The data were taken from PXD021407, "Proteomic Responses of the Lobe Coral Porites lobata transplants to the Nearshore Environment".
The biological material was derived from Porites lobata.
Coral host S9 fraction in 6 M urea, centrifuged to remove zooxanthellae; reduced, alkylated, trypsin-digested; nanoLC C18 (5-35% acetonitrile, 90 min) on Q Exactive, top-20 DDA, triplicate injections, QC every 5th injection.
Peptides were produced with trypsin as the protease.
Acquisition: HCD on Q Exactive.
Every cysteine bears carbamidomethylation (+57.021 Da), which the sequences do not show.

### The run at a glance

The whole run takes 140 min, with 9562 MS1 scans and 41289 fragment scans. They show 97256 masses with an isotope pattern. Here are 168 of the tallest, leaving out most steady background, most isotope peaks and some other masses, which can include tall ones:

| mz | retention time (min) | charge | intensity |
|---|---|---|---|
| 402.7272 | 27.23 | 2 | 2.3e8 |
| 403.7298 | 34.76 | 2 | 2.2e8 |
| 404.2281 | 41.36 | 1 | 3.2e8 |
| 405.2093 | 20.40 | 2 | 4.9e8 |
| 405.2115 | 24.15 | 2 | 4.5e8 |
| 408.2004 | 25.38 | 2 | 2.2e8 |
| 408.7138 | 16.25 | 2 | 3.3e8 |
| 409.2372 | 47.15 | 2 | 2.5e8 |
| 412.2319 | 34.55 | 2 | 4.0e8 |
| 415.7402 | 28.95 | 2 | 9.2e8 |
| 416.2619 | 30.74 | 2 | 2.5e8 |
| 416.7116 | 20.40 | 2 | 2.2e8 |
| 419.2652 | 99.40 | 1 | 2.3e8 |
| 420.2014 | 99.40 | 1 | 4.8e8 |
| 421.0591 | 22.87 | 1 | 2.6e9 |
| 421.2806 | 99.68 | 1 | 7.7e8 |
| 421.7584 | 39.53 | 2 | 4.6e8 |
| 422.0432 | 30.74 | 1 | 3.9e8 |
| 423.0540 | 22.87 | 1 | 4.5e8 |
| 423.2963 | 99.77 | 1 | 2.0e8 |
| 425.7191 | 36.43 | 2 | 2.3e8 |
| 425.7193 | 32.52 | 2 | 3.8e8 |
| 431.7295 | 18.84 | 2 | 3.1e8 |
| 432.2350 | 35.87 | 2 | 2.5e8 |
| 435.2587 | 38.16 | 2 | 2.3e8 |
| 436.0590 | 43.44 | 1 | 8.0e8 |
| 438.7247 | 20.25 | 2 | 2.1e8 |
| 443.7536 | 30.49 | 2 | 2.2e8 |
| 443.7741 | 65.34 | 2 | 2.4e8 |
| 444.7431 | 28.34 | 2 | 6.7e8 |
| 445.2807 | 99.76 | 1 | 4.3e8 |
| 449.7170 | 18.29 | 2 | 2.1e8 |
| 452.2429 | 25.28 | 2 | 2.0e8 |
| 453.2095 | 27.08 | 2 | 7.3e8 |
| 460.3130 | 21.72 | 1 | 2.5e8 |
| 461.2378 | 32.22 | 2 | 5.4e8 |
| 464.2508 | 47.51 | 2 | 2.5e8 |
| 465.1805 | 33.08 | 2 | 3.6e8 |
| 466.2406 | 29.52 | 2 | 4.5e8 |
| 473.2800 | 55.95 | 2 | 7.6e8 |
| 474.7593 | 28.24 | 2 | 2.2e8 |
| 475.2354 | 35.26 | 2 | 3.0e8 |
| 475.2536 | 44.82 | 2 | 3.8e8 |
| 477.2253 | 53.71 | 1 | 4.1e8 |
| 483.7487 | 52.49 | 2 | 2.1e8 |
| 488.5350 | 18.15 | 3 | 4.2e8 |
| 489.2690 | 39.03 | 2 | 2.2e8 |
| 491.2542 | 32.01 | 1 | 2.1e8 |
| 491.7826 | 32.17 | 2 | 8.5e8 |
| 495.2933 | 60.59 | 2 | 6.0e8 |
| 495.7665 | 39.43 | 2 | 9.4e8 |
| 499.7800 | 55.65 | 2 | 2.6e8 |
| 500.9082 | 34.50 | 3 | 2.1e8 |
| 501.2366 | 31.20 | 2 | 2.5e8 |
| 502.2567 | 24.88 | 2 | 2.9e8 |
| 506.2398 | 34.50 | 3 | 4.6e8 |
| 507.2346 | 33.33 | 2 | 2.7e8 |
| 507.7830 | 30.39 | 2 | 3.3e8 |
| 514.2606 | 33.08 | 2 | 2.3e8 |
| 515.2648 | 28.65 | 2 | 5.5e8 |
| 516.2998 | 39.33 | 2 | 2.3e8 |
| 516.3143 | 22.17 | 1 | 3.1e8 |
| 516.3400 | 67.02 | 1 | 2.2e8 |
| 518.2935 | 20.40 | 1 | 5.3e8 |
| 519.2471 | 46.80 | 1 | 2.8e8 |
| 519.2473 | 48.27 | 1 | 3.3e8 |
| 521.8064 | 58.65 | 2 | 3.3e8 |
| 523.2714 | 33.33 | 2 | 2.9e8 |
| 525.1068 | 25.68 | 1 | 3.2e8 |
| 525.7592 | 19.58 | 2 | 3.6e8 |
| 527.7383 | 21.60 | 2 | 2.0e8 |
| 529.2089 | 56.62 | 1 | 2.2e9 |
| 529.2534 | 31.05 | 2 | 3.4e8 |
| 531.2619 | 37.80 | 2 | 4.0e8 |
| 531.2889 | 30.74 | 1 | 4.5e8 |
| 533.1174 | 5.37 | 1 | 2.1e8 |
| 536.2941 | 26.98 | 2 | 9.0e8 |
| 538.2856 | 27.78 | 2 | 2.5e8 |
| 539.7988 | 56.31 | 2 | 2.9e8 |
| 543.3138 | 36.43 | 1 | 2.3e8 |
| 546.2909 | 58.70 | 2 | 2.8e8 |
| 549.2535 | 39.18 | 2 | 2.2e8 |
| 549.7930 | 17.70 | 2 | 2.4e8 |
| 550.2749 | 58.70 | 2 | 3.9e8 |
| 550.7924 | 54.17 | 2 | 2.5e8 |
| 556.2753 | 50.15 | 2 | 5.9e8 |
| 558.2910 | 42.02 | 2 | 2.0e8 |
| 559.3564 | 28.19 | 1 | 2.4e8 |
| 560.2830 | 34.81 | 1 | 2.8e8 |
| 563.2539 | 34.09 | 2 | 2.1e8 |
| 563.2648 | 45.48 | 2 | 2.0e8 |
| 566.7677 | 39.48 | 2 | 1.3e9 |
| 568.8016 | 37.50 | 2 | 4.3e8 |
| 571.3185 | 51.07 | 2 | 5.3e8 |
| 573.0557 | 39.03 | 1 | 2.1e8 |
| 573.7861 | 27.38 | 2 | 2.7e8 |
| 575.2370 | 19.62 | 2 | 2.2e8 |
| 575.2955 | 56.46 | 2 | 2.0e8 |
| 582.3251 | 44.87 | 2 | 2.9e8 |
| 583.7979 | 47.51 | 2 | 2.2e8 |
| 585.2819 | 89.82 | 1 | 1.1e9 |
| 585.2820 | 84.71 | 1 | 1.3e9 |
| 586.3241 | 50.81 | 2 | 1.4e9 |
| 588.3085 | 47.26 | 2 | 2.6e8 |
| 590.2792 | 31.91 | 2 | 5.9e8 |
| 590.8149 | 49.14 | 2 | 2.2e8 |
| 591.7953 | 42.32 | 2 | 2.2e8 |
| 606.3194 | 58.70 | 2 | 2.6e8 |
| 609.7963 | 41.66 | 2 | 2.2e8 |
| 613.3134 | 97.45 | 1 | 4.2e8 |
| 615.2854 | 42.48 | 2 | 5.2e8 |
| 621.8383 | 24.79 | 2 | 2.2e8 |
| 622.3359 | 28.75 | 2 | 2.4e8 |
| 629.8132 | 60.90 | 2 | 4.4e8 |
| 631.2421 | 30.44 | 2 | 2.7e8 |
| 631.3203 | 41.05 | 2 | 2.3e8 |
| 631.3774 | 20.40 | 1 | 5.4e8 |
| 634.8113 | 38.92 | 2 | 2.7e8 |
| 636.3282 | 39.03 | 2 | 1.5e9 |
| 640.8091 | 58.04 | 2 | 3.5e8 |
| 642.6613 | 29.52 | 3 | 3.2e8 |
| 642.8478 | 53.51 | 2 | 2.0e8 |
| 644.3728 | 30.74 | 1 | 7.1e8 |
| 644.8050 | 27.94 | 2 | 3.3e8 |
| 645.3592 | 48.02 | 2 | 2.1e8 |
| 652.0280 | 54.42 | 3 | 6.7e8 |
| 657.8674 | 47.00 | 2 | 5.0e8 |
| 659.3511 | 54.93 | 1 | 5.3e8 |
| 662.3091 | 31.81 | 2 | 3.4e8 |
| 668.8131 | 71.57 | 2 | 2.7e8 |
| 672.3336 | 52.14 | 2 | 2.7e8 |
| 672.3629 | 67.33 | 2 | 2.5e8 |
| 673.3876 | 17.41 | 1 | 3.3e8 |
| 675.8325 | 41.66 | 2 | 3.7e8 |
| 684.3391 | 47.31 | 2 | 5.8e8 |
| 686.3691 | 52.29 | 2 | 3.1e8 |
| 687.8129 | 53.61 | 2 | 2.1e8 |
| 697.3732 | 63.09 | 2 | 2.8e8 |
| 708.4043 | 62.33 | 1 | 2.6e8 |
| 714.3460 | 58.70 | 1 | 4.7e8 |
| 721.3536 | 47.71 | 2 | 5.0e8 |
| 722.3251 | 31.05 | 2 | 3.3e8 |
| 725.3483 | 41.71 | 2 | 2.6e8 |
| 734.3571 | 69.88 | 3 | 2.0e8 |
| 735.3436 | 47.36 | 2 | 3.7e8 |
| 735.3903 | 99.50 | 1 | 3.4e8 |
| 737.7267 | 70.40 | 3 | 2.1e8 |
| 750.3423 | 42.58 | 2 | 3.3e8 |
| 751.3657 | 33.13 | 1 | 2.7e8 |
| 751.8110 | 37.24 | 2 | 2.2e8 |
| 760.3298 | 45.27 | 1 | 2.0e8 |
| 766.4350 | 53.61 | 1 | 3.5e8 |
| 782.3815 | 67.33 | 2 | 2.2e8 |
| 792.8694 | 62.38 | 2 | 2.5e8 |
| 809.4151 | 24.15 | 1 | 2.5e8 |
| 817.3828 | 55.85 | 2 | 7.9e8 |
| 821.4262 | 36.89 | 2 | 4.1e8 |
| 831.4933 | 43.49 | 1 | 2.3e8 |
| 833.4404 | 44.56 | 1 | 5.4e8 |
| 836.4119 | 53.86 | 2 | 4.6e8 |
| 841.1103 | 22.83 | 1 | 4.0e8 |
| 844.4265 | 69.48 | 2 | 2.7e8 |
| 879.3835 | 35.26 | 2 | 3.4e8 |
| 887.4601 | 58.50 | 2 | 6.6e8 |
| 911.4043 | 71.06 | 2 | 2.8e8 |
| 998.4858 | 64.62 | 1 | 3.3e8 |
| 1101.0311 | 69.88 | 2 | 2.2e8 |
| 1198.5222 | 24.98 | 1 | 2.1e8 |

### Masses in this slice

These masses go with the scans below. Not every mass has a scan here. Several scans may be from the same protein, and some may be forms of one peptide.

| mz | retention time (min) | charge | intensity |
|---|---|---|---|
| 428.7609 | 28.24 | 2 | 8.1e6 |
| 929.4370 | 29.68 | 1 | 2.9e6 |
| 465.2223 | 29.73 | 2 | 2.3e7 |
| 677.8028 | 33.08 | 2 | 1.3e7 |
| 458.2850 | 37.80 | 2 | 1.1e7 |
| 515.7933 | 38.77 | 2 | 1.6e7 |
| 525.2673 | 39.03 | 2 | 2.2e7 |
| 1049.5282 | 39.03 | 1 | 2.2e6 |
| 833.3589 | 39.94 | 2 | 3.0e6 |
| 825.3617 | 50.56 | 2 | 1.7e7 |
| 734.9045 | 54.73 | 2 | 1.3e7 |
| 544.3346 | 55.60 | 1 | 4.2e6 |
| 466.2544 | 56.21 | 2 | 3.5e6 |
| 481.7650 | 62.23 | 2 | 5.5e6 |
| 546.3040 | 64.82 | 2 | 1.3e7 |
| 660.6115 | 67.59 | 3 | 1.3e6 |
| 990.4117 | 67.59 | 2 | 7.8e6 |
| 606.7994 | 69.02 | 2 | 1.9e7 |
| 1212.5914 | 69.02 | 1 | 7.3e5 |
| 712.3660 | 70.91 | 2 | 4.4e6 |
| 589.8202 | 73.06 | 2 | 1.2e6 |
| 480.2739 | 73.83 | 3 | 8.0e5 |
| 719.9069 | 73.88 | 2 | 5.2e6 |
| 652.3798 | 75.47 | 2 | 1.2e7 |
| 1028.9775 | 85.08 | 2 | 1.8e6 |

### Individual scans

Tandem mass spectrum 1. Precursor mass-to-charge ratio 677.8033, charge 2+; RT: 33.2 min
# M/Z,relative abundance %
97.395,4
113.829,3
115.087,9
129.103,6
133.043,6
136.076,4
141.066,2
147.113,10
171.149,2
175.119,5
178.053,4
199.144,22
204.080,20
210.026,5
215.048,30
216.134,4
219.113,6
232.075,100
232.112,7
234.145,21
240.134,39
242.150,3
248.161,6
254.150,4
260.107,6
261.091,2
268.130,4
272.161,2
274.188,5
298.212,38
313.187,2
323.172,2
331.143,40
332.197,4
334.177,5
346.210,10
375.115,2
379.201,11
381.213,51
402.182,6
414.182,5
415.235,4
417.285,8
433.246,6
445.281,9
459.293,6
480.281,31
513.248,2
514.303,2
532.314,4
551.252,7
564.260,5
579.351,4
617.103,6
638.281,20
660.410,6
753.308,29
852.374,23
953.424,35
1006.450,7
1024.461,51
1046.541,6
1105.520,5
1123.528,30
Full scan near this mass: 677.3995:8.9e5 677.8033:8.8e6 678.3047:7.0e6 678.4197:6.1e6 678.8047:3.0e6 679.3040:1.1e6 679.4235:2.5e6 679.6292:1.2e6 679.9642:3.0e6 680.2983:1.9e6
Explained peaks:
m/z 147.113: y_1 +K
m/z 248.161: y_2 +T
m/z 379.201: y_3 +M
m/z 551.252: y_5 +GD
m/z 638.281: y_6 +S
m/z 753.308: y_7 +D
m/z 852.374: y_8 +V
m/z 953.424: y_9 +T
m/z 1024.461: y_10 +A
m/z 1123.528: y_11 +V
m/z 232.075: b_2 +AC
m/z 331.143: b_3 +V
m/z 402.182: b_4 +A
m/z 129.103: y_1-18
m/z 1006.450: y_10-18
m/z 1105.520: y_11-18
m/z 204.080: a_2
m/z 232.112: int. CV-28
m/z 254.150: int. VAT-18
m/z 260.107: int. CV
m/z 272.161: int. VAT
m/z 375.115: int. DSGD
m/z 133.043: imm. C(cam)
Peptide: ACVATVDSGDMTK
Confidence: secure, 99%
Source protein: Isocitrate dehydrogenase [NADP] (PLOB_00009688, A0ABN8QUX5)

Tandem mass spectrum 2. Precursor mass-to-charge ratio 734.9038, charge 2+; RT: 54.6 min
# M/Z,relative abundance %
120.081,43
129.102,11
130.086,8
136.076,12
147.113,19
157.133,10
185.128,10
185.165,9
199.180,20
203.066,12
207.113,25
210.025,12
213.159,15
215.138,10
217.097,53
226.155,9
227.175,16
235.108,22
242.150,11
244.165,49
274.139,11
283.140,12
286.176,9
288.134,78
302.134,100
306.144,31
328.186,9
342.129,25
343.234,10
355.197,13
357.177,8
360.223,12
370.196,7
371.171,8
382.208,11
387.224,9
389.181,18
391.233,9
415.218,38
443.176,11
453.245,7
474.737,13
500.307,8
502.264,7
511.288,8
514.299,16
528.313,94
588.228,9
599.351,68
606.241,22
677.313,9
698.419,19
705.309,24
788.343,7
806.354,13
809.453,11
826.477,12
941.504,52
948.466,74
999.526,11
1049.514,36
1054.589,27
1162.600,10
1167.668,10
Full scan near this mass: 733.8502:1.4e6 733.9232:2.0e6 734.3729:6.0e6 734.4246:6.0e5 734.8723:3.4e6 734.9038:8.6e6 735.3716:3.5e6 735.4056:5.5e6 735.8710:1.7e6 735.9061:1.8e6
Explained peaks:
m/z 147.113: y_1 +K
m/z 360.223: y_3 +NV
m/z 599.351: y_6 +APA
m/z 698.419: y_7 +V
m/z 826.477: y_8 +Q
m/z 1054.589: y_10 +LD
m/z 1167.668: y_11 +L
m/z 203.066: b_2 +SD
m/z 302.134: b_3 +V
m/z 415.218: b_4 +L
m/z 129.102: y_1-18
m/z 130.086: y_1-17
m/z 511.288: y_5-17
m/z 809.453: y_8-17
m/z 274.139: a_3
m/z 387.224: a_4
m/z 283.140: int. PAN
m/z 328.186: int. DVL
m/z 357.177: int. LDQ
m/z 382.208: int. PANV
Peptide: SDVLLDQVAPANVK
Confidence: secure, 99%
Source protein: Uncharacterized protein (PLOB_00002557, A0ABN8N821)

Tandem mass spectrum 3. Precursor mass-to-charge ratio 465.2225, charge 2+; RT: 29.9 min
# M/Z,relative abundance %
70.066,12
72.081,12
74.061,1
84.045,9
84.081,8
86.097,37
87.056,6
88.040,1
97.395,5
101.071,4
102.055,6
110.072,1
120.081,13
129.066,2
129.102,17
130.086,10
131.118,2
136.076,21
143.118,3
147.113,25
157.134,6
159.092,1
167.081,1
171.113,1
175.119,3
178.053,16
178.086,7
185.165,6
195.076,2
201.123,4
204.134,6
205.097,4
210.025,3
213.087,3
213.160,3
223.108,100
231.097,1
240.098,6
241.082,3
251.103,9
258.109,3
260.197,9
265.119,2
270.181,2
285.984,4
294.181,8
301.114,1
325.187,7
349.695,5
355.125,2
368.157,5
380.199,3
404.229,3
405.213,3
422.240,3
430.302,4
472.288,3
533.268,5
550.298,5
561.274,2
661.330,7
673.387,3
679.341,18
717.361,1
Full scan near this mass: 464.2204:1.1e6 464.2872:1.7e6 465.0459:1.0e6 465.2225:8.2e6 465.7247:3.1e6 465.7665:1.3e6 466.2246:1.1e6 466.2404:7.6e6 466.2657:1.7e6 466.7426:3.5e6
Explained peaks:
m/z 147.113: y_1 +K
m/z 294.181: y_2 +F
m/z 422.240: y_3 +Q
m/z 550.298: y_4 +Q
m/z 679.341: y_5 +E
m/z 251.103: b_2 +SY
m/z 129.102: y_1-18
m/z 130.086: y_1-17
m/z 404.229: y_3-18
m/z 405.213: y_3-17
m/z 533.268: y_4-17
m/z 661.330: y_5-18
m/z 223.108: a_2
m/z 240.098: int. EQ-18
m/z 258.109: int. EQ
m/z 84.045: imm. E-18
m/z 84.081: imm. K-17
m/z 101.071: imm. Q
m/z 102.055: imm. E
m/z 120.081: imm. F
m/z 136.076: imm. Y
Peptide: SYEQQFK
Confidence: secure, 99%
Source protein: Isocitrate dehydrogenase [NADP] (PLOB_00009688, A0ABN8QUX5)

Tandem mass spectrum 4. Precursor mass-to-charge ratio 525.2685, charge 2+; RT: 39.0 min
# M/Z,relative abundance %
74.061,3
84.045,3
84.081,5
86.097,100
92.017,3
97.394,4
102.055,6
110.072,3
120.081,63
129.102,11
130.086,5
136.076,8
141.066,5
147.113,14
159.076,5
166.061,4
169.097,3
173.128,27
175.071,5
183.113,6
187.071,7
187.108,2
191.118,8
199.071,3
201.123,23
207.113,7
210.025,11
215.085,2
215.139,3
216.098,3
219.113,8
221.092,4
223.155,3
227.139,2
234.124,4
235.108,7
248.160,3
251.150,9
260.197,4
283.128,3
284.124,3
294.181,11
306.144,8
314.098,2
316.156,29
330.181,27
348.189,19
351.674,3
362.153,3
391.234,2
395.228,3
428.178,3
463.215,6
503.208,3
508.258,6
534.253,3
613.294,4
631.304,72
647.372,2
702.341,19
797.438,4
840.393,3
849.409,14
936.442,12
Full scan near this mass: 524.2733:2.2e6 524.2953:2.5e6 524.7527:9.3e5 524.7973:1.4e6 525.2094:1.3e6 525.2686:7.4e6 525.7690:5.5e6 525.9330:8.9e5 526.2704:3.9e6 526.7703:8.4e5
Explained peaks:
m/z 147.113: y_1 +K
m/z 463.215: y_5
m/z 534.253: y_6 +A
m/z 631.304: y_7 +P
m/z 316.156: y_7^2+
m/z 351.674: y_8^2+ +A
m/z 849.409: y_9 +F
m/z 936.442: y_10 +S
m/z 201.123: b_2 +IS
m/z 348.189: b_3 +F
m/z 702.341: b_7
m/z 129.102: y_1-18
m/z 130.086: y_1-17
m/z 187.108: y_2-17
m/z 613.294: y_7-18
m/z 183.113: b_2-18
m/z 330.181: b_3-18
m/z 173.128: a_2
m/z 159.076: int. AD-28
m/z 169.097: int. AP
m/z 187.071: int. AD
m/z 191.118: int. FA-28
m/z 207.113: int. SF-28
m/z 219.113: int. FA
m/z 235.108: int. SF
m/z 284.124: int. PAD
m/z 306.144: int. SFA
m/z 428.178: int. PADGS
m/z 84.081: imm. K-17
m/z 86.097: imm. L/I
m/z 120.081: imm. F
Peptide: ISFAPADGSGK
Confidence: secure, 99%
Source protein: Isocitrate dehydrogenase [NADP] (PLOB_00009688, A0ABN8QUX5)

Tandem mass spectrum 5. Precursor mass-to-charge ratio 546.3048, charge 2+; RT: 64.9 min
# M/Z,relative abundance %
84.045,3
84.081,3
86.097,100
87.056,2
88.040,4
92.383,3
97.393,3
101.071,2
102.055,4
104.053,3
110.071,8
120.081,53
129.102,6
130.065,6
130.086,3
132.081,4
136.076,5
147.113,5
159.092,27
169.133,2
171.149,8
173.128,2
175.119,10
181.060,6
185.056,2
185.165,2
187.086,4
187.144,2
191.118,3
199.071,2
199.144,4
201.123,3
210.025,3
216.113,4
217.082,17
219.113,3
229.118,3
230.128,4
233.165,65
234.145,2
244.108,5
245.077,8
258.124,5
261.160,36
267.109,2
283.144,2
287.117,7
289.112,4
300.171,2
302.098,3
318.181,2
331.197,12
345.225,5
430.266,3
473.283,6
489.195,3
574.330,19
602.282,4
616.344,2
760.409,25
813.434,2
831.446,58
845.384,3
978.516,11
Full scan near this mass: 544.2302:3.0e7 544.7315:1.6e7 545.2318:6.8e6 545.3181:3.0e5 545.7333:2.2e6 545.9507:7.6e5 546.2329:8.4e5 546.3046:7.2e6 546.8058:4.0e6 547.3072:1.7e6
Explained peaks:
m/z 175.119: y_1 +R
m/z 345.225: y_3 +GL
m/z 473.283: y_4 +Q
m/z 574.330: y_5 +T
m/z 760.409: y_6 +W
m/z 831.446: y_7 +A
m/z 978.516: y_8 +F
m/z 261.160: b_2 +IF
m/z 813.434: y_7-18
m/z 233.165: a_2
m/z 191.118: int. FA-28
m/z 219.113: int. FA
m/z 230.128: int. AW-28
m/z 258.124: int. AW
m/z 84.045: imm. Q-17
m/z 86.097: imm. L/I
m/z 101.071: imm. Q
m/z 120.081: imm. F
m/z 159.092: imm. W
Peptide: IFAWTQGLR
Confidence: secure, 99%
Source protein: Isocitrate dehydrogenase [NADP] (PLOB_00009688, A0ABN8QUX5)

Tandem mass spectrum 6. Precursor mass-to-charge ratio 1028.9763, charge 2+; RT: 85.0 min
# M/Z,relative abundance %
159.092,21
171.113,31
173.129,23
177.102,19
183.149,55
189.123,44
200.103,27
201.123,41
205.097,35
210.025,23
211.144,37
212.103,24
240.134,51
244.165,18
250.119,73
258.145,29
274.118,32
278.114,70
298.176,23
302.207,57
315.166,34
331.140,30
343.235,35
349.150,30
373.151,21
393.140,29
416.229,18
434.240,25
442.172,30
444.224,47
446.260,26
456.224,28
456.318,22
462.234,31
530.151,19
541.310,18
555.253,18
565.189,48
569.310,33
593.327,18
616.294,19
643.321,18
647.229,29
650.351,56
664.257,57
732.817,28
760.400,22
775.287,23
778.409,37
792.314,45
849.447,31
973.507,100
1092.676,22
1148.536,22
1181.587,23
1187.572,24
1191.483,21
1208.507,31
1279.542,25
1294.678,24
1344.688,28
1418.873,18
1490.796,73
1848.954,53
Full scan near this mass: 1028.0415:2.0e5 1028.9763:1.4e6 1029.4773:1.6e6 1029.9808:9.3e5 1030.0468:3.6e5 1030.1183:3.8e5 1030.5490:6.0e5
Explained peaks:
m/z 189.123: y_2 +GL
m/z 302.207: y_3 +L
m/z 446.260: y_5 +GS
m/z 593.327: y_6 +F
m/z 650.351: y_7 +G
m/z 778.409: y_8 +Q
m/z 849.447: y_9 +A
m/z 278.114: b_2 +NY
m/z 393.140: b_3 +D
m/z 565.189: b_5 +GD
m/z 664.257: b_6 +V
m/z 792.314: b_7 +Q
m/z 1208.507: b_11
m/z 1279.542: b_12 +A
m/z 171.113: y_2-18
m/z 760.400: y_8-18
m/z 647.229: b_6-17
m/z 775.287: b_7-17
m/z 1191.483: b_11-17
m/z 250.119: a_2
m/z 240.134: int. GSL-18
m/z 258.145: int. GSL
m/z 315.166: int. VQS
m/z 349.150: int. GFGS
Peptide: NYDGDVQSDTLAQGFGSLGL
Confidence: secure, 99%
Source protein: Isocitrate dehydrogenase [NADP] (PLOB_00009688, A0ABN8QUX5)

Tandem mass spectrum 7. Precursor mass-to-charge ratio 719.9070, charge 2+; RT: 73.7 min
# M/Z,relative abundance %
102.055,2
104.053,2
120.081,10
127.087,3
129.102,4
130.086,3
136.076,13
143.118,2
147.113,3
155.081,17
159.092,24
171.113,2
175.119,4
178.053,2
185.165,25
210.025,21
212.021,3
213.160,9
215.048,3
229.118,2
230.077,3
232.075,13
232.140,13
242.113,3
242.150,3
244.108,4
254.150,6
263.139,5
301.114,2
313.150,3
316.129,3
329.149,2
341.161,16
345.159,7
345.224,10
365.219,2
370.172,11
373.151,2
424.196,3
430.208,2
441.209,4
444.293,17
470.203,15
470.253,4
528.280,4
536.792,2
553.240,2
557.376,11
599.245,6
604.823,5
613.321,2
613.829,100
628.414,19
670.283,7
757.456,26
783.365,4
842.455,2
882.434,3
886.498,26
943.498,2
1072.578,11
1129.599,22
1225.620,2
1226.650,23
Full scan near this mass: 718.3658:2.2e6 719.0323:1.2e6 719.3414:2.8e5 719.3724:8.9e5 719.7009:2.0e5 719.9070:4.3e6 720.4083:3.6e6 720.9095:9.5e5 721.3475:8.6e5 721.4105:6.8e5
Explained peaks:
m/z 175.119: y_1 +R
m/z 232.140: y_2 +G
m/z 345.224: y_3 +I
m/z 444.293: y_4 +V
m/z 557.376: y_5 +I
m/z 628.414: y_6 +A
m/z 757.456: y_7 +E
m/z 886.498: y_8 +E
m/z 1072.578: y_9 +W
m/z 536.792: y_9^2+
m/z 1129.599: y_10 +G
m/z 1226.650: y_11 +P
m/z 613.829: y_11^2+
m/z 213.160: b_2 +LV
m/z 882.434: b_8
m/z 528.280: y_9-17^2+
m/z 604.823: y_11-18^2+
m/z 185.165: a_2
m/z 127.087: int. PG-28
m/z 143.118: int. IG-28
m/z 155.081: int. PG
m/z 171.113: int. IG
m/z 244.108: int. GW
m/z 254.150: int. VPG
m/z 316.129: int. WE
m/z 341.161: int. PGW
m/z 373.151: int. GWE
m/z 470.203: int. PGWE
m/z 599.245: int. PGWEE
m/z 670.283: int. PGWEEA
m/z 102.055: imm. E
m/z 159.092: imm. W
Peptide: LVPGWEEAIVIGR
Confidence: secure, 99%
Source protein: Isocitrate dehydrogenase [NADP] (PLOB_00009688, A0ABN8QUX5)

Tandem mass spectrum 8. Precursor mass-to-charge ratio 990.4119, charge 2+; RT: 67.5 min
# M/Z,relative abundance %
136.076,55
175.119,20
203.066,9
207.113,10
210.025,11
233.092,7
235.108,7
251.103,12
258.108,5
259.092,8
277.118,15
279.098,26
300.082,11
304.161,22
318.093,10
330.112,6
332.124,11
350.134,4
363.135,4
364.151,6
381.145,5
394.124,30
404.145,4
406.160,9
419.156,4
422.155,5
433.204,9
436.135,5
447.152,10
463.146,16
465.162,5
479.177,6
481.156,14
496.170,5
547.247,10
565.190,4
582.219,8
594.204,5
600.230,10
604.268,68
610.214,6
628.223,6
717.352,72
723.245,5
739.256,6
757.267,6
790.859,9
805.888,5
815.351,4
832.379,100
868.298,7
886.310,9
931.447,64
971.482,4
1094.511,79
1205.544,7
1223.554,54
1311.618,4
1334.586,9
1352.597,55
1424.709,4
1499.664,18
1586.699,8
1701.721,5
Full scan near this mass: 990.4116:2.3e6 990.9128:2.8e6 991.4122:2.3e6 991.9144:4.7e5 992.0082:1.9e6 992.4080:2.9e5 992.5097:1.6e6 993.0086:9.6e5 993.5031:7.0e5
Explained peaks:
m/z 175.119: y_1 +R
m/z 304.161: y_2 +E
m/z 433.204: y_3 +E
m/z 547.247: y_4 +N
m/z 604.268: y_5 +G
m/z 717.352: y_6 +L
m/z 832.379: y_7 +D
m/z 931.447: y_8 +V
m/z 1094.511: y_9 +Y
m/z 1223.554: y_10 +E
m/z 1352.597: y_11 +E
m/z 1499.664: y_12 +F
m/z 1586.699: y_13 +S
m/z 1701.721: y_14 +D
m/z 279.098: b_2 +YD
m/z 394.124: b_3 +D
m/z 481.156: b_4 +S
m/z 628.223: b_5 +F
m/z 757.267: b_6 +E
m/z 886.310: b_7 +E
m/z 815.351: y_7-17
m/z 1205.544: y_10-18
m/z 1334.586: y_11-18
m/z 463.146: b_4-18
m/z 610.214: b_5-18
m/z 739.256: b_6-18
m/z 868.298: b_7-18
m/z 251.103: a_2
m/z 600.230: a_5
m/z 203.066: int. DS
m/z 207.113: int. SF-28
m/z 235.108: int. SF
m/z 259.092: int. EE
m/z 277.118: int. FE
m/z 300.082: int. DDS-18
m/z 318.093: int. DDS
m/z 332.124: int. DSF-18
m/z 350.134: int. DSF
m/z 364.151: int. SFE
m/z 404.145: int. EEY-18
m/z 406.160: int. FEE
m/z 422.155: int. EEY
m/z 465.162: int. DDSF
m/z 479.177: int. DSFE
m/z 136.076: imm. Y
Peptide: YDDSFEEYVDLGNEER
Confidence: secure, 99%
Source protein: Uncharacterized protein (PLOB_00002557, A0ABN8N821)

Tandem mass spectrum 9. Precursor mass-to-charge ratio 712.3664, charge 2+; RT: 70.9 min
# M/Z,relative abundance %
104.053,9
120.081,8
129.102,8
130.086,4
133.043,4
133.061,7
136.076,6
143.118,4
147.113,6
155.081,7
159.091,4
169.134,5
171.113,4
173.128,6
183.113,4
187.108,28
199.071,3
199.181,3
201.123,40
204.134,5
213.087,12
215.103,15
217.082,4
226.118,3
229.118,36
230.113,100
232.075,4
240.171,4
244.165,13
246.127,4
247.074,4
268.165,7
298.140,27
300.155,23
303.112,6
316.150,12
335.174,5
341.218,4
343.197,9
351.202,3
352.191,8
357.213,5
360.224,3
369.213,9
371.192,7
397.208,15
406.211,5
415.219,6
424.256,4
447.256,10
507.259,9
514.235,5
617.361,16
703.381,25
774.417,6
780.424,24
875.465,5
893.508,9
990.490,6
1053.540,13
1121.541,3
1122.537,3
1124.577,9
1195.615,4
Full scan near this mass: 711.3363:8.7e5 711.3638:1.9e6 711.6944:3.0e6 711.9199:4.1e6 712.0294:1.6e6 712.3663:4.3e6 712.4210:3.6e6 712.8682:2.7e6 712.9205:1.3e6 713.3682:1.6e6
Explained peaks:
m/z 147.113: y_1 +K
m/z 360.224: y_3 +NV
m/z 447.256: y_4 +S
m/z 617.361: y_6 +GL
m/z 780.424: y_7 +Y
m/z 893.508: y_8 +I
m/z 1053.540: y_9 +C
m/z 1124.577: y_10 +A
m/z 1195.615: y_11 +A
m/z 229.118: b_2 +DL
m/z 300.155: b_3 +A
m/z 371.192: b_4 +A
m/z 129.102: y_1-18
m/z 130.086: y_1-17
m/z 343.197: y_3-17
m/z 201.123: a_2
m/z 303.112: int. AAC
m/z 133.043: imm. C(cam)
m/z 136.076: imm. Y
Peptide: DLAACIYGLSNVK
Confidence: secure, 99%
Source protein: Isocitrate dehydrogenase [NADP] (PLOB_00009688, A0ABN8QUX5)

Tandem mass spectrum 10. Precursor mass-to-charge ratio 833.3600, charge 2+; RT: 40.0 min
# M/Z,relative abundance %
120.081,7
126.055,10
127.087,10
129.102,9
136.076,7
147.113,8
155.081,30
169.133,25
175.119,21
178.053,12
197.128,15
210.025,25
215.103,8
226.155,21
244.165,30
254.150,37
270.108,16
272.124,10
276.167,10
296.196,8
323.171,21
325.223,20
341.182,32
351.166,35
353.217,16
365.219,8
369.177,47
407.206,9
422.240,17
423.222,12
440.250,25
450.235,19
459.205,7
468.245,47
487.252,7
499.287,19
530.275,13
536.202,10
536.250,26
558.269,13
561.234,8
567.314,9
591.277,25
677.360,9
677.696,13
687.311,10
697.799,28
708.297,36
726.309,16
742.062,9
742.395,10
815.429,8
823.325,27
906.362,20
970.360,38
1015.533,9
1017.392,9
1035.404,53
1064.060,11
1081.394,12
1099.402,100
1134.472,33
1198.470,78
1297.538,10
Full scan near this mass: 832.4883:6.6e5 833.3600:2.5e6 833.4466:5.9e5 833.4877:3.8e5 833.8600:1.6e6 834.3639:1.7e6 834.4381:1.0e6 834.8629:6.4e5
Explained peaks:
m/z 175.119: y_1 +R
m/z 276.167: y_2 +T
m/z 407.206: y_3 +M
m/z 536.250: y_4 +E
m/z 708.297: y_6 +GD
m/z 823.325: y_7 +D
m/z 970.360: y_8 +M[Oxidation]
m/z 1099.402: y_9 +E
m/z 1198.470: y_10 +V
m/z 1297.538: y_11 +V
m/z 697.799: y_12^2+ +P
m/z 726.309: y_13^2+ +G
m/z 215.103: b_2 +VD
m/z 272.124: b_3 +G
m/z 369.177: b_4 +P
m/z 468.245: b_5 +V
m/z 567.314: b_6 +V
m/z 906.362: y_8-64
m/z 1035.404: y_9-64
m/z 1081.394: y_9-18
m/z 1134.472: y_10-64
m/z 351.166: b_4-18
m/z 450.235: b_5-18
m/z 341.182: a_4
m/z 440.250: a_5
m/z 127.087: int. GP-28
m/z 155.081: int. GP
m/z 169.133: int. PV-28
m/z 197.128: int. PV
m/z 254.150: int. GPV
m/z 270.108: int. DGP
m/z 296.196: int. PVV
m/z 353.217: int. GPVV
Peptide: VDGPVVEM[Oxidation]DGDEMTR
Confidence: secure, 99%
Source protein: Isocitrate dehydrogenase [NADP] (PLOB_00009688, A0ABN8QUX5)

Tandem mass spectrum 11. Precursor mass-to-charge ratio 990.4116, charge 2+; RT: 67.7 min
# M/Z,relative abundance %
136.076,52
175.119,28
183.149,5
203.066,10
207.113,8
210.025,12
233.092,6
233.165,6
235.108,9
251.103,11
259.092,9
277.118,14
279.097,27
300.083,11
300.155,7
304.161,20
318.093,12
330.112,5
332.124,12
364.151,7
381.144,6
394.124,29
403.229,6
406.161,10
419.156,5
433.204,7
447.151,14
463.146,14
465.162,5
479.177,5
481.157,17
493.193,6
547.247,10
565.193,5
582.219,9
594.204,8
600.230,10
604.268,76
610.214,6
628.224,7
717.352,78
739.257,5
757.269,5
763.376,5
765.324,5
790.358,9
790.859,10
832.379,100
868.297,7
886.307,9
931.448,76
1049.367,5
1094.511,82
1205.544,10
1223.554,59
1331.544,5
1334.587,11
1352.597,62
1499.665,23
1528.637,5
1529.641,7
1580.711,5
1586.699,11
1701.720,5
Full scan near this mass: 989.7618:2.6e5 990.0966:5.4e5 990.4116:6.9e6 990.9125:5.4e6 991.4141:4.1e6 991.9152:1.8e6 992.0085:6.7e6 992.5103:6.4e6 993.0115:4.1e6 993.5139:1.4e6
Same precursor as scan 8 and at about the same time. The peaks in common include scan 8's y_7, y_8, y_9, y_10, y_11, y_12, y_13 and y_14.
Explained peaks:
m/z 175.119: y_1 +R
m/z 304.161: y_2 +E
m/z 433.204: y_3 +E
m/z 547.247: y_4 +N
m/z 604.268: y_5 +G
m/z 717.352: y_6 +L
m/z 832.379: y_7 +D
m/z 931.448: y_8 +V
m/z 1094.511: y_9 +Y
m/z 1223.554: y_10 +E
m/z 1352.597: y_11 +E
m/z 1499.665: y_12 +F
m/z 1586.699: y_13 +S
m/z 1701.720: y_14 +D
m/z 279.097: b_2 +YD
m/z 394.124: b_3 +D
m/z 481.157: b_4 +S
m/z 628.224: b_5 +F
m/z 757.269: b_6 +E
m/z 886.307: b_7 +E
m/z 1049.367: b_8 +Y
m/z 1205.544: y_10-18
m/z 1334.587: y_11-18
m/z 463.146: b_4-18
m/z 610.214: b_5-18
m/z 739.257: b_6-18
m/z 868.297: b_7-18
m/z 251.103: a_2
m/z 600.230: a_5
m/z 203.066: int. DS
m/z 207.113: int. SF-28
m/z 235.108: int. SF
m/z 259.092: int. EE
m/z 277.118: int. FE
m/z 300.083: int. DDS-18
m/z 318.093: int. DDS
m/z 364.151: int. SFE
m/z 406.161: int. FEE
m/z 465.162: int. DDSF
m/z 479.177: int. DSFE
m/z 493.193: int. SFEE
m/z 136.076: imm. Y
Peptide: YDDSFEEYVDLGNEER
Confidence: secure, 99%
Source protein: Uncharacterized protein (PLOB_00002557, A0ABN8N821)

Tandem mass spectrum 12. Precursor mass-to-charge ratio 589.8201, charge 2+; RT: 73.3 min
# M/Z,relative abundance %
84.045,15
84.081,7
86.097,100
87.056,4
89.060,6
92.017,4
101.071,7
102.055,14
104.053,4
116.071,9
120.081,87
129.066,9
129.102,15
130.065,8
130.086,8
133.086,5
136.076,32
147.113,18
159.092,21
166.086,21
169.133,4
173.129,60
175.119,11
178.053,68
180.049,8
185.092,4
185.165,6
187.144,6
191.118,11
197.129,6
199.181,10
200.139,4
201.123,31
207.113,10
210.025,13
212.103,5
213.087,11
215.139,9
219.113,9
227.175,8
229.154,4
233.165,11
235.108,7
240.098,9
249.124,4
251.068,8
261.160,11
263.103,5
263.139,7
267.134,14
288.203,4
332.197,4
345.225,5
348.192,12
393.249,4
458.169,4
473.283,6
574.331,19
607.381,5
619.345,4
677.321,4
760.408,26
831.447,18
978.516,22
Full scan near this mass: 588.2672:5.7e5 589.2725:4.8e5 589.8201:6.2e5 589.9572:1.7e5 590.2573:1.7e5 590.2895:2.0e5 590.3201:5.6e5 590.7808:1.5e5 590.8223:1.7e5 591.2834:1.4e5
Against scan 5, the neutral mass is about 87.03 Da heavier. The peaks in common include scan 5's y_1, y_3, y_4, y_5, y_6, y_7 and y_8. Moved by the same mass: that scan's b_2 to 348.192 (b_3 here).
Explained peaks:
m/z 175.119: y_1 +R
m/z 288.203: y_2 +L
m/z 345.225: y_3 +G
m/z 473.283: y_4 +Q
m/z 574.331: y_5 +T
m/z 760.408: y_6 +W
m/z 831.447: y_7 +A
m/z 978.516: y_8 +F
m/z 201.123: b_2 +SI
m/z 348.192: b_3 +F
m/z 173.129: a_2
m/z 191.118: int. FA-28
m/z 219.113: int. FA
m/z 233.165: int. IF-28
m/z 261.160: int. IF
m/z 332.197: int. IFA
m/z 84.045: imm. Q-17
m/z 86.097: imm. L/I
m/z 101.071: imm. Q
m/z 120.081: imm. F
m/z 159.092: imm. W
Peptide: SIFAWTQGLR
Confidence: secure, 99%
Source protein: Isocitrate dehydrogenase [NADP] (PLOB_00009688, A0ABN8QUX5)

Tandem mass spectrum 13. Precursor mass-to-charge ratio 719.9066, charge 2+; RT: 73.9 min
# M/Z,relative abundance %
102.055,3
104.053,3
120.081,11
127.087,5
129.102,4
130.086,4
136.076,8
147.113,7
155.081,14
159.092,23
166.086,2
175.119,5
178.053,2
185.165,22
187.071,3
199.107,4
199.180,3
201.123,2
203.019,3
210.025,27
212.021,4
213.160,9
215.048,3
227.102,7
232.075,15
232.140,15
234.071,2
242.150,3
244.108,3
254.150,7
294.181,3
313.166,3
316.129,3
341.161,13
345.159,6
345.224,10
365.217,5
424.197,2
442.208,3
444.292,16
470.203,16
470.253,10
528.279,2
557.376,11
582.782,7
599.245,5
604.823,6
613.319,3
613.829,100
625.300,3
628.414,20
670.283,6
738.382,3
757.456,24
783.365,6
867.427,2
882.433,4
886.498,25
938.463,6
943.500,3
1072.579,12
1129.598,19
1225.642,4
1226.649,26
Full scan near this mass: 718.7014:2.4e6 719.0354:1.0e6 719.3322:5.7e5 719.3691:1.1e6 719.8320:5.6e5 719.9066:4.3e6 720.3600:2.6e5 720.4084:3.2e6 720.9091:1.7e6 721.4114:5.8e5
Same precursor as scan 7 and at about the same time. Shared peaks include scan 7's y_5, y_6, y_7, y_8, y_9, y_10, y_11 and y_11^2+.
Explained peaks:
m/z 175.119: y_1 +R
m/z 232.140: y_2 +G
m/z 345.224: y_3 +I
m/z 444.292: y_4 +V
m/z 557.376: y_5 +I
m/z 628.414: y_6 +A
m/z 757.456: y_7 +E
m/z 886.498: y_8 +E
m/z 1072.579: y_9 +W
m/z 1129.598: y_10 +G
m/z 1226.649: y_11 +P
m/z 613.829: y_11^2+
m/z 213.160: b_2 +LV
m/z 882.433: b_8
m/z 528.279: y_9-17^2+
m/z 604.823: y_11-18^2+
m/z 185.165: a_2
m/z 127.087: int. PG-28
m/z 155.081: int. PG
m/z 244.108: int. GW
m/z 254.150: int. VPG
m/z 316.129: int. WE
m/z 341.161: int. PGW
m/z 470.203: int. PGWE
m/z 599.245: int. PGWEE
m/z 670.283: int. PGWEEA
m/z 102.055: imm. E
m/z 159.092: imm. W
Peptide: LVPGWEEAIVIGR
Confidence: secure, 99%
Source protein: Isocitrate dehydrogenase [NADP] (PLOB_00009688, A0ABN8QUX5)

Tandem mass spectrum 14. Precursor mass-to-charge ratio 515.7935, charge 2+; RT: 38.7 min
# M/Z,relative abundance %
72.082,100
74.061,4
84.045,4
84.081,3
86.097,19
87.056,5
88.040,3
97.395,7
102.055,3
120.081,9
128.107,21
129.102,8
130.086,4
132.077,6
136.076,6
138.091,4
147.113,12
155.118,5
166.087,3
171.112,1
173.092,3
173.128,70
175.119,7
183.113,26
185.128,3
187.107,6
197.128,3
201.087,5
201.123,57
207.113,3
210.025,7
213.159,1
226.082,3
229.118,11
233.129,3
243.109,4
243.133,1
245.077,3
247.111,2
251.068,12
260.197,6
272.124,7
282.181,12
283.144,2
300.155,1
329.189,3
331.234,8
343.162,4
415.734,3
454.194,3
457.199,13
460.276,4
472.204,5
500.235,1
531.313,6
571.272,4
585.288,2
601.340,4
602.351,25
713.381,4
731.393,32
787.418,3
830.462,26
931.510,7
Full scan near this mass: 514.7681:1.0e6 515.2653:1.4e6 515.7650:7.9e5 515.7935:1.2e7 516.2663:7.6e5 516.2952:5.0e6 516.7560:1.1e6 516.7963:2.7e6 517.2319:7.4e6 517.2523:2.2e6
Explained peaks:
m/z 147.113: y_1 +K
m/z 260.197: y_2 +I
m/z 331.234: y_3 +A
m/z 460.276: y_4 +E
m/z 531.313: y_5 +A
m/z 602.351: y_6 +A
m/z 731.393: y_7 +E
m/z 830.462: y_8 +V
m/z 415.734: y_8^2+
m/z 931.510: y_9 +T
m/z 201.123: b_2 +VT
m/z 129.102: y_1-18
m/z 130.086: y_1-17
m/z 713.381: y_7-18
m/z 183.113: b_2-18
m/z 282.181: b_3-18
m/z 173.128: a_2
m/z 173.092: int. EA-28
m/z 185.128: int. AI
m/z 201.087: int. EA
m/z 229.118: int. VE
m/z 272.124: int. EAA
m/z 300.155: int. VEA
m/z 343.162: int. AAEA
m/z 72.082: imm. V
m/z 74.061: imm. T
m/z 84.045: imm. E-18
m/z 84.081: imm. K-17
m/z 86.097: imm. L/I
m/z 102.055: imm. E
Peptide: VTVEAAEAIK
Confidence: secure, 99%
Source protein: Isocitrate dehydrogenase [NADP] (PLOB_00009688, A0ABN8QUX5)

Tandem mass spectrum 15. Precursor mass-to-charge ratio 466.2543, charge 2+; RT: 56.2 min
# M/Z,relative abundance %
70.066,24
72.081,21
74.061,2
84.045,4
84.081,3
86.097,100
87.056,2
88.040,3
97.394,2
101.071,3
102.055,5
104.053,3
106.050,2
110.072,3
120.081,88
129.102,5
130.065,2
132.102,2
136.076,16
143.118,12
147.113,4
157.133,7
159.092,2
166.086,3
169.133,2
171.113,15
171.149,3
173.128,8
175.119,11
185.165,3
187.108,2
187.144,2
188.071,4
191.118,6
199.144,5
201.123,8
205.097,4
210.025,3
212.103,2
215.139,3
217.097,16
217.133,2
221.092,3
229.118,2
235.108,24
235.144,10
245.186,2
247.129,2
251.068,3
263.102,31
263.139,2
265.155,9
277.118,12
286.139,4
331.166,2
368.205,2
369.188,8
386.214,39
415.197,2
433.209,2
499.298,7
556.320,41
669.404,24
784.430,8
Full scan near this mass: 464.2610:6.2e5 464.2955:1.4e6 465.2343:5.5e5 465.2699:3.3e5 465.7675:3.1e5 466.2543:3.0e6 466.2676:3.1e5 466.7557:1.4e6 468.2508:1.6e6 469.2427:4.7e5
Explained peaks:
m/z 175.119: y_1 +R
m/z 386.214: y_3 +PN
m/z 499.298: y_4 +L
m/z 556.320: y_5 +G
m/z 669.404: y_6 +L
m/z 784.430: y_7 +D
m/z 263.102: b_2 +FD
m/z 433.209: b_4 +LG
m/z 368.205: y_3-18
m/z 369.188: y_3-17
m/z 415.197: b_4-18
m/z 235.108: a_2
m/z 143.118: int. LG-28
m/z 171.113: int. LG
m/z 201.123: int. DL-28
m/z 212.103: int. PN
m/z 229.118: int. DL
m/z 286.139: int. DLG
m/z 70.066: imm. P
m/z 86.097: imm. L/I
m/z 87.056: imm. N
m/z 88.040: imm. D
m/z 120.081: imm. F
Peptide: FDLGLPNR
Confidence: secure, 99%
Source protein: Isocitrate dehydrogenase [NADP] (PLOB_00009688, A0ABN8QUX5)

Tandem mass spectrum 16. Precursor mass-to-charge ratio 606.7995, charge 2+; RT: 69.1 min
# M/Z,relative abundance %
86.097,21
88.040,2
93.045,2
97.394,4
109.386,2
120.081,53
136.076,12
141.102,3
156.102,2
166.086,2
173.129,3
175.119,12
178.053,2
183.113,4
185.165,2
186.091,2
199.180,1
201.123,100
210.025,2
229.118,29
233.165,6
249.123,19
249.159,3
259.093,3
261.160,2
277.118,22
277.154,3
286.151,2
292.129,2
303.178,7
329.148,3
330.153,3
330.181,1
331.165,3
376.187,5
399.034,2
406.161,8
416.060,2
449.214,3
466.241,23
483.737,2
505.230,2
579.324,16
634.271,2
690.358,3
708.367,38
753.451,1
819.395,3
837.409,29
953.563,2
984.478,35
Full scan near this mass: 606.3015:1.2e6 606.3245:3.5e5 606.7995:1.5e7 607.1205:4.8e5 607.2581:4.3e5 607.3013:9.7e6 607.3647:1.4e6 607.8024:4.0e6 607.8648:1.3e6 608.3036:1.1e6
Explained peaks:
m/z 175.119: y_1 +R
m/z 303.178: y_2 +Q
m/z 466.241: y_3 +Y
m/z 579.324: y_4 +I
m/z 708.367: y_5 +E
m/z 837.409: y_6 +E
m/z 984.478: y_7 +F
m/z 229.118: b_2 +DI
m/z 376.187: b_3 +F
m/z 505.230: b_4 +E
m/z 634.271: b_5 +E
m/z 286.151: y_2-17
m/z 449.214: y_3-17
m/z 690.358: y_5-18
m/z 819.395: y_6-18
m/z 483.737: y_7-18^2+
m/z 88.040: a_1
m/z 201.123: a_2
m/z 233.165: int. IF-28
m/z 249.123: int. FE-28
m/z 249.159: int. IY-28
m/z 259.093: int. EE
m/z 261.160: int. IF
m/z 277.118: int. FE
m/z 277.154: int. IY
m/z 292.129: int. YQ
m/z 406.161: int. FEE
m/z 86.097: imm. L/I
m/z 120.081: imm. F
m/z 136.076: imm. Y
Peptide: DIFEEIYQR
Confidence: secure, 99%
Source protein: Isocitrate dehydrogenase [NADP] (PLOB_00009688, A0ABN8QUX5)

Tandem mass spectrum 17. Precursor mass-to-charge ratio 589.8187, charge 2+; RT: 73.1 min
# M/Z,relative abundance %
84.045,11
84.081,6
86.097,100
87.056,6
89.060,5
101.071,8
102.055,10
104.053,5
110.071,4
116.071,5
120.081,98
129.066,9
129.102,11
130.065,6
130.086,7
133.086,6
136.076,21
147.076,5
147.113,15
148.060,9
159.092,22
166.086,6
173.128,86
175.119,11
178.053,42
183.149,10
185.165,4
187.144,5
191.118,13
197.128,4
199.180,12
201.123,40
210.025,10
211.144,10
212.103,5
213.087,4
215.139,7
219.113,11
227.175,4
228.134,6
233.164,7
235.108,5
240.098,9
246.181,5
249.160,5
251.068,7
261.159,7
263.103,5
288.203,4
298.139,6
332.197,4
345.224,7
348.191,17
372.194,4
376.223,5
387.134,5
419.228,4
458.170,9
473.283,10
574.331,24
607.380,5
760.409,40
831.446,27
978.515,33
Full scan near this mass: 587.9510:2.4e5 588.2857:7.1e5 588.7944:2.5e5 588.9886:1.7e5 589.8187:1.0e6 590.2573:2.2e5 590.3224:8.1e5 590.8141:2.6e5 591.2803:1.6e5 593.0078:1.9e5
Same precursor as scan 12 and at about the same time. Shared peaks include that scan's y_1, y_2, y_3, y_4, y_5, y_6, y_7 and y_8.
Explained peaks:
m/z 175.119: y_1 +R
m/z 288.203: y_2 +L
m/z 345.224: y_3 +G
m/z 473.283: y_4 +Q
m/z 574.331: y_5 +T
m/z 760.409: y_6 +W
m/z 831.446: y_7 +A
m/z 978.515: y_8 +F
m/z 201.123: b_2 +SI
m/z 348.191: b_3 +F
m/z 419.228: b_4 +A
m/z 372.194: y_6-17^2+
m/z 173.128: a_2
m/z 191.118: int. FA-28
m/z 219.113: int. FA
m/z 233.164: int. IF-28
m/z 261.159: int. IF
m/z 332.197: int. IFA
m/z 84.045: imm. Q-17
m/z 86.097: imm. L/I
m/z 101.071: imm. Q
m/z 120.081: imm. F
m/z 159.092: imm. W
Peptide: SIFAWTQGLR
Confidence: secure, 99%
Source protein: Isocitrate dehydrogenase [NADP] (PLOB_00009688, A0ABN8QUX5)

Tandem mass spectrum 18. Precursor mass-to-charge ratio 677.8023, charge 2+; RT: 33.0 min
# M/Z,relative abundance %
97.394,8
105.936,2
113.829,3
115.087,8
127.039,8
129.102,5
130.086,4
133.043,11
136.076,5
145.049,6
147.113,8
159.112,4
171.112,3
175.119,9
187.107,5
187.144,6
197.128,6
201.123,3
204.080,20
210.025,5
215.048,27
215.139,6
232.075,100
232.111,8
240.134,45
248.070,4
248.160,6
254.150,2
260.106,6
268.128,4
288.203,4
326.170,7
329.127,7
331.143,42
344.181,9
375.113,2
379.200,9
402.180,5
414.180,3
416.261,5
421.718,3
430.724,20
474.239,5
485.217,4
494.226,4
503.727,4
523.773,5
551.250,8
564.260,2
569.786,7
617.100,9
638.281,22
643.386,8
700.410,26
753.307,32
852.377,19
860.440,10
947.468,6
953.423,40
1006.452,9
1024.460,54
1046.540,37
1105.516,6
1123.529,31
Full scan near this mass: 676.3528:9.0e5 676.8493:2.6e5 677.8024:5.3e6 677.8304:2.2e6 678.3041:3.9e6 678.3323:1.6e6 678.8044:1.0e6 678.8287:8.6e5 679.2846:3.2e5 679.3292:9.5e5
The same precursor as scan 1 and at about the same time. Recurring here: scan 1's y_3, y_5, y_6, y_7, y_8, y_9, y_10 and y_11.
Explained peaks:
m/z 147.113: y_1 +K
m/z 248.160: y_2 +T
m/z 379.200: y_3 +M
m/z 494.226: y_4 +D
m/z 551.250: y_5 +G
m/z 638.281: y_6 +S
m/z 753.307: y_7 +D
m/z 852.377: y_8 +V
m/z 953.423: y_9 +T
m/z 1024.460: y_10 +A
m/z 1123.529: y_11 +V
m/z 232.075: b_2 +AC
m/z 331.143: b_3 +V
m/z 402.180: b_4 +A
m/z 129.102: y_1-18
m/z 130.086: y_1-17
m/z 1006.452: y_10-18
m/z 503.727: y_10-18^2+
m/z 1105.516: y_11-18
m/z 485.217: b_5-18
m/z 204.080: a_2
m/z 171.112: int. VA
m/z 201.123: int. TV
m/z 232.111: int. CV-28
m/z 260.106: int. CV
m/z 375.113: int. DSGD
m/z 133.043: imm. C(cam)
Peptide: ACVATVDSGDMTK
Confidence: secure, 99%
Source protein: Isocitrate dehydrogenase [NADP] (PLOB_00009688, A0ABN8QUX5)

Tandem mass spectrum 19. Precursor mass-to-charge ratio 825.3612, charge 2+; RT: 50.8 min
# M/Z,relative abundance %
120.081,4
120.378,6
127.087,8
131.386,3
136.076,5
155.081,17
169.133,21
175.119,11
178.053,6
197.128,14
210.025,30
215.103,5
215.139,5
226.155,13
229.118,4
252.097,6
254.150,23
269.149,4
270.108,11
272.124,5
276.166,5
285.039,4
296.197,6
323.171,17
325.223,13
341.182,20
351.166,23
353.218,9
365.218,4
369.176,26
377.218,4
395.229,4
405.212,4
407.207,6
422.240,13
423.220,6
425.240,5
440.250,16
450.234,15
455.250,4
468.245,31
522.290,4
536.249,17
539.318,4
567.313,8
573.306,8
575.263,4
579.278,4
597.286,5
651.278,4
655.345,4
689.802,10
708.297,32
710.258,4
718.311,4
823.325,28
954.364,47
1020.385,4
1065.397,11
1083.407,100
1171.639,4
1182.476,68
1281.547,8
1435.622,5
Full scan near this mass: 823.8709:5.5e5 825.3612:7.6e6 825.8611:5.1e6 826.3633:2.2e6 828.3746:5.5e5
Against scan 10, this peptide measures about 16.00 Da lighter. The peaks in common include scan 10's b_5, b_6, y_1, y_2, y_3, y_4, y_6 and y_7. Moved by the same mass, divided by the ion's charge: scan 10's y_8 to 954.364, y_9 to 1083.407, y_10 to 1182.476, y_11 to 1281.547, y_12^2+ to 689.802.
Explained peaks:
m/z 175.119: y_1 +R
m/z 276.166: y_2 +T
m/z 407.207: y_3 +M
m/z 536.249: y_4 +E
m/z 651.278: y_5 +D
m/z 708.297: y_6 +G
m/z 823.325: y_7 +D
m/z 954.364: y_8 +M
m/z 1083.407: y_9 +E
m/z 1182.476: y_10 +V
m/z 1281.547: y_11 +V
m/z 689.802: y_12^2+ +P
m/z 1435.622: y_13 +G
m/z 718.311: y_13^2+
m/z 215.103: b_2 +VD
m/z 272.124: b_3 +G
m/z 369.176: b_4 +P
m/z 468.245: b_5 +V
m/z 567.313: b_6 +V
m/z 1065.397: y_9-18
m/z 351.166: b_4-18
m/z 450.234: b_5-18
m/z 341.182: a_4
m/z 440.250: a_5
m/z 539.318: a_6
m/z 127.087: int. GP-28
m/z 155.081: int. GP
m/z 169.133: int. PV-28
m/z 197.128: int. PV
m/z 229.118: int. VE
m/z 254.150: int. GPV
m/z 270.108: int. DGP
m/z 296.197: int. PVV
m/z 353.218: int. GPVV
m/z 425.240: int. PVVE
Peptide: VDGPVVEMDGDEMTR
Confidence: secure, 99%
Source protein: Isocitrate dehydrogenase [NADP] (PLOB_00009688, A0ABN8QUX5)

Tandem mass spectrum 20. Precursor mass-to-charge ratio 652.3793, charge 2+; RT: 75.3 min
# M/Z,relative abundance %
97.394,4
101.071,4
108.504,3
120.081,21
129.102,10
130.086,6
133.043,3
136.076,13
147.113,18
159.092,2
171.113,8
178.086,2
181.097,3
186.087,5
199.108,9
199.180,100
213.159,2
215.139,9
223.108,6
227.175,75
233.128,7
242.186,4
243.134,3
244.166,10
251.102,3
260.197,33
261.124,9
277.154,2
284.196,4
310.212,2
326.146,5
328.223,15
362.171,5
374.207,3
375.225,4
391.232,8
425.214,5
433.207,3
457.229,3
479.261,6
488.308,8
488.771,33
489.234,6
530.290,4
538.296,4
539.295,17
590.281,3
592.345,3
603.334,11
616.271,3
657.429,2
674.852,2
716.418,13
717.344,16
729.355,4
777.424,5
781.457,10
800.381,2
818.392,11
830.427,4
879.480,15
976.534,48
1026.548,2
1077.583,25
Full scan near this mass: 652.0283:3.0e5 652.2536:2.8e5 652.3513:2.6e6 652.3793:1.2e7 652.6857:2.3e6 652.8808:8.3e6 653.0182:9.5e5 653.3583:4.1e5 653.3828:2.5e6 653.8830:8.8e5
Explained peaks:
m/z 147.113: y_1 +K
m/z 260.197: y_2 +I
m/z 375.225: y_3 +D
m/z 488.308: y_4 +L
m/z 603.334: y_5 +D
m/z 716.418: y_6 +L
m/z 879.480: y_7 +Y
m/z 976.534: y_8 +P
m/z 488.771: y_8^2+
m/z 1077.583: y_9 +T
m/z 539.295: y_9^2+
m/z 227.175: b_2 +LI
m/z 328.223: b_3 +T
m/z 129.102: y_1-18
m/z 130.086: y_1-17
m/z 242.186: y_2-18
m/z 530.290: y_9-18^2+
m/z 310.212: b_3-18
m/z 1026.548: b_9-18
m/z 199.180: a_2
m/z 171.113: int. TP-28
m/z 181.097: int. TP-18
m/z 199.108: int. TP
m/z 215.139: int. IT
m/z 233.128: int. PY-28
m/z 261.124: int. PY
m/z 277.154: int. YL
m/z 362.171: int. TPY
m/z 374.207: int. PYL
m/z 457.229: int. LDLD
m/z 489.234: int. PYLD
m/z 717.344: int. PYLDLD
m/z 136.076: imm. Y
Peptide: LITPYLDLDIK
Confidence: secure, 99%
Source protein: Isocitrate dehydrogenase [NADP] (PLOB_00009688, A0ABN8QUX5)

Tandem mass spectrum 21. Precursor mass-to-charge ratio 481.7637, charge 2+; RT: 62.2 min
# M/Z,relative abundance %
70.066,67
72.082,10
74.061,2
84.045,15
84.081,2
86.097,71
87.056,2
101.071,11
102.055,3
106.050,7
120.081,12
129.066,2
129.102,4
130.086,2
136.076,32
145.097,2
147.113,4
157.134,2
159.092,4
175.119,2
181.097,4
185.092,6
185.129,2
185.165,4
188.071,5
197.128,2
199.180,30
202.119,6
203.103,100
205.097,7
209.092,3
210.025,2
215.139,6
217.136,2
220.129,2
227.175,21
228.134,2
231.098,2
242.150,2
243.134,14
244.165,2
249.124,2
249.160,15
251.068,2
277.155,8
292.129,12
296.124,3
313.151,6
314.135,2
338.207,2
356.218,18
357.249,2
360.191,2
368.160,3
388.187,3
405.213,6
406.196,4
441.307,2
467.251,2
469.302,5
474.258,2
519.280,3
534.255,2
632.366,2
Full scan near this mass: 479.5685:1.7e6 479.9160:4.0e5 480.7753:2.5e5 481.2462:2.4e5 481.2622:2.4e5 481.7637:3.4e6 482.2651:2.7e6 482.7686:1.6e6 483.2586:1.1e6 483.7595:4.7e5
Explained peaks:
m/z 106.050: y_1 +S
m/z 203.103: y_2 +P
m/z 227.175: b_2 +LL
m/z 356.218: b_3 +E
m/z 469.302: b_4 +L
m/z 632.366: b_5 +Y
m/z 185.092: y_2-18
m/z 313.151: y_3-18
m/z 314.135: y_3-17
m/z 338.207: b_3-18
m/z 199.180: a_2
m/z 441.307: a_4
m/z 215.139: int. LE-28
m/z 243.134: int. LE
m/z 249.160: int. LY-28
m/z 277.155: int. LY
m/z 292.129: int. YQ
m/z 388.187: int. ELY-18
m/z 405.213: int. LYQ
m/z 406.196: int. ELY
m/z 519.280: int. LELY
m/z 534.255: int. ELYQ
m/z 70.066: imm. P
m/z 84.045: imm. E-18
m/z 86.097: imm. L/I
m/z 101.071: imm. Q
m/z 102.055: imm. E
m/z 136.076: imm. Y
Peptide: LLELYQPS
Confidence: favoured, 80%
Source protein: Isocitrate dehydrogenase [NADP] (PLOB_00009688, A0ABN8QUX5), if the peptide is right

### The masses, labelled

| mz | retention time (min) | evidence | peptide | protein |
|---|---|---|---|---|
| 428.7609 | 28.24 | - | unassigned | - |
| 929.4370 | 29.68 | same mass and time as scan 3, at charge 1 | SYEQQFK | Isocitrate dehydrogenase [NADP] (A0ABN8QUX5) |
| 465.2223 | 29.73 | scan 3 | SYEQQFK | Isocitrate dehydrogenase [NADP] (A0ABN8QUX5) |
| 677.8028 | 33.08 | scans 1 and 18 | ACVATVDSGDMTK | Isocitrate dehydrogenase [NADP] (A0ABN8QUX5) |
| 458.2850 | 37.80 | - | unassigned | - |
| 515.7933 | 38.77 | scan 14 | VTVEAAEAIK | Isocitrate dehydrogenase [NADP] (A0ABN8QUX5) |
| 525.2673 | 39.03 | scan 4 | ISFAPADGSGK | Isocitrate dehydrogenase [NADP] (A0ABN8QUX5) |
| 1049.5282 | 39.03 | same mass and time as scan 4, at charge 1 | ISFAPADGSGK | Isocitrate dehydrogenase [NADP] (A0ABN8QUX5) |
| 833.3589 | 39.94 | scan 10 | VDGPVVEM[Oxidation]DGDEMTR | Isocitrate dehydrogenase [NADP] (A0ABN8QUX5) |
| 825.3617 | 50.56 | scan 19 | VDGPVVEMDGDEMTR | Isocitrate dehydrogenase [NADP] (A0ABN8QUX5) |
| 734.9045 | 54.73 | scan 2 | SDVLLDQVAPANVK | Uncharacterized protein (A0ABN8N821) |
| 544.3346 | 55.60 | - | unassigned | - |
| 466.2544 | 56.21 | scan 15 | FDLGLPNR | Isocitrate dehydrogenase [NADP] (A0ABN8QUX5) |
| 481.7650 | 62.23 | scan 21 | LLELYQPS (uncertain) | Isocitrate dehydrogenase [NADP] (A0ABN8QUX5), if the peptide is right |
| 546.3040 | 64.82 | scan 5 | IFAWTQGLR | Isocitrate dehydrogenase [NADP] (A0ABN8QUX5) |
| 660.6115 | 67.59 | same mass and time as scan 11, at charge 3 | YDDSFEEYVDLGNEER | Uncharacterized protein (A0ABN8N821) |
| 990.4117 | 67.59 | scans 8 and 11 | YDDSFEEYVDLGNEER | Uncharacterized protein (A0ABN8N821) |
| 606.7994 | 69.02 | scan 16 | DIFEEIYQR | Isocitrate dehydrogenase [NADP] (A0ABN8QUX5) |
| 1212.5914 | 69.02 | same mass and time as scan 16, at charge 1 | DIFEEIYQR | Isocitrate dehydrogenase [NADP] (A0ABN8QUX5) |
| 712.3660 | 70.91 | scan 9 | DLAACIYGLSNVK | Isocitrate dehydrogenase [NADP] (A0ABN8QUX5) |
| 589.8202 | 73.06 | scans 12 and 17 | SIFAWTQGLR | Isocitrate dehydrogenase [NADP] (A0ABN8QUX5) |
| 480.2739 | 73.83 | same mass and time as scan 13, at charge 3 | LVPGWEEAIVIGR | Isocitrate dehydrogenase [NADP] (A0ABN8QUX5) |
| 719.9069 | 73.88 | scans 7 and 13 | LVPGWEEAIVIGR | Isocitrate dehydrogenase [NADP] (A0ABN8QUX5) |
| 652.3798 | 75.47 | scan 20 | LITPYLDLDIK | Isocitrate dehydrogenase [NADP] (A0ABN8QUX5) |
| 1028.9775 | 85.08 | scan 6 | NYDGDVQSDTLAQGFGSLGL | Isocitrate dehydrogenase [NADP] (A0ABN8QUX5) |

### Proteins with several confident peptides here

- Scans 1, 3, 4, 5, 6, 7, 9, 10, 12, 13, 14, 15, 16, 17, 18, 19 and 20: 13 peptides of Isocitrate dehydrogenase [NADP] (PLOB_00009688, A0ABN8QUX5). These scans cover residues 48-62, 72-82, 84-91, 98-107, 162-174, 196-206, 267-282, 313-332, 374-383 and 404-429 of its 454 residues. Scan 21 may belong here too.
- Scans 2, 8 and 11: 2 peptides of Uncharacterized protein (PLOB_00002557, A0ABN8N821). These scans cover residues 41-54 and 58-73 of its 296 residues.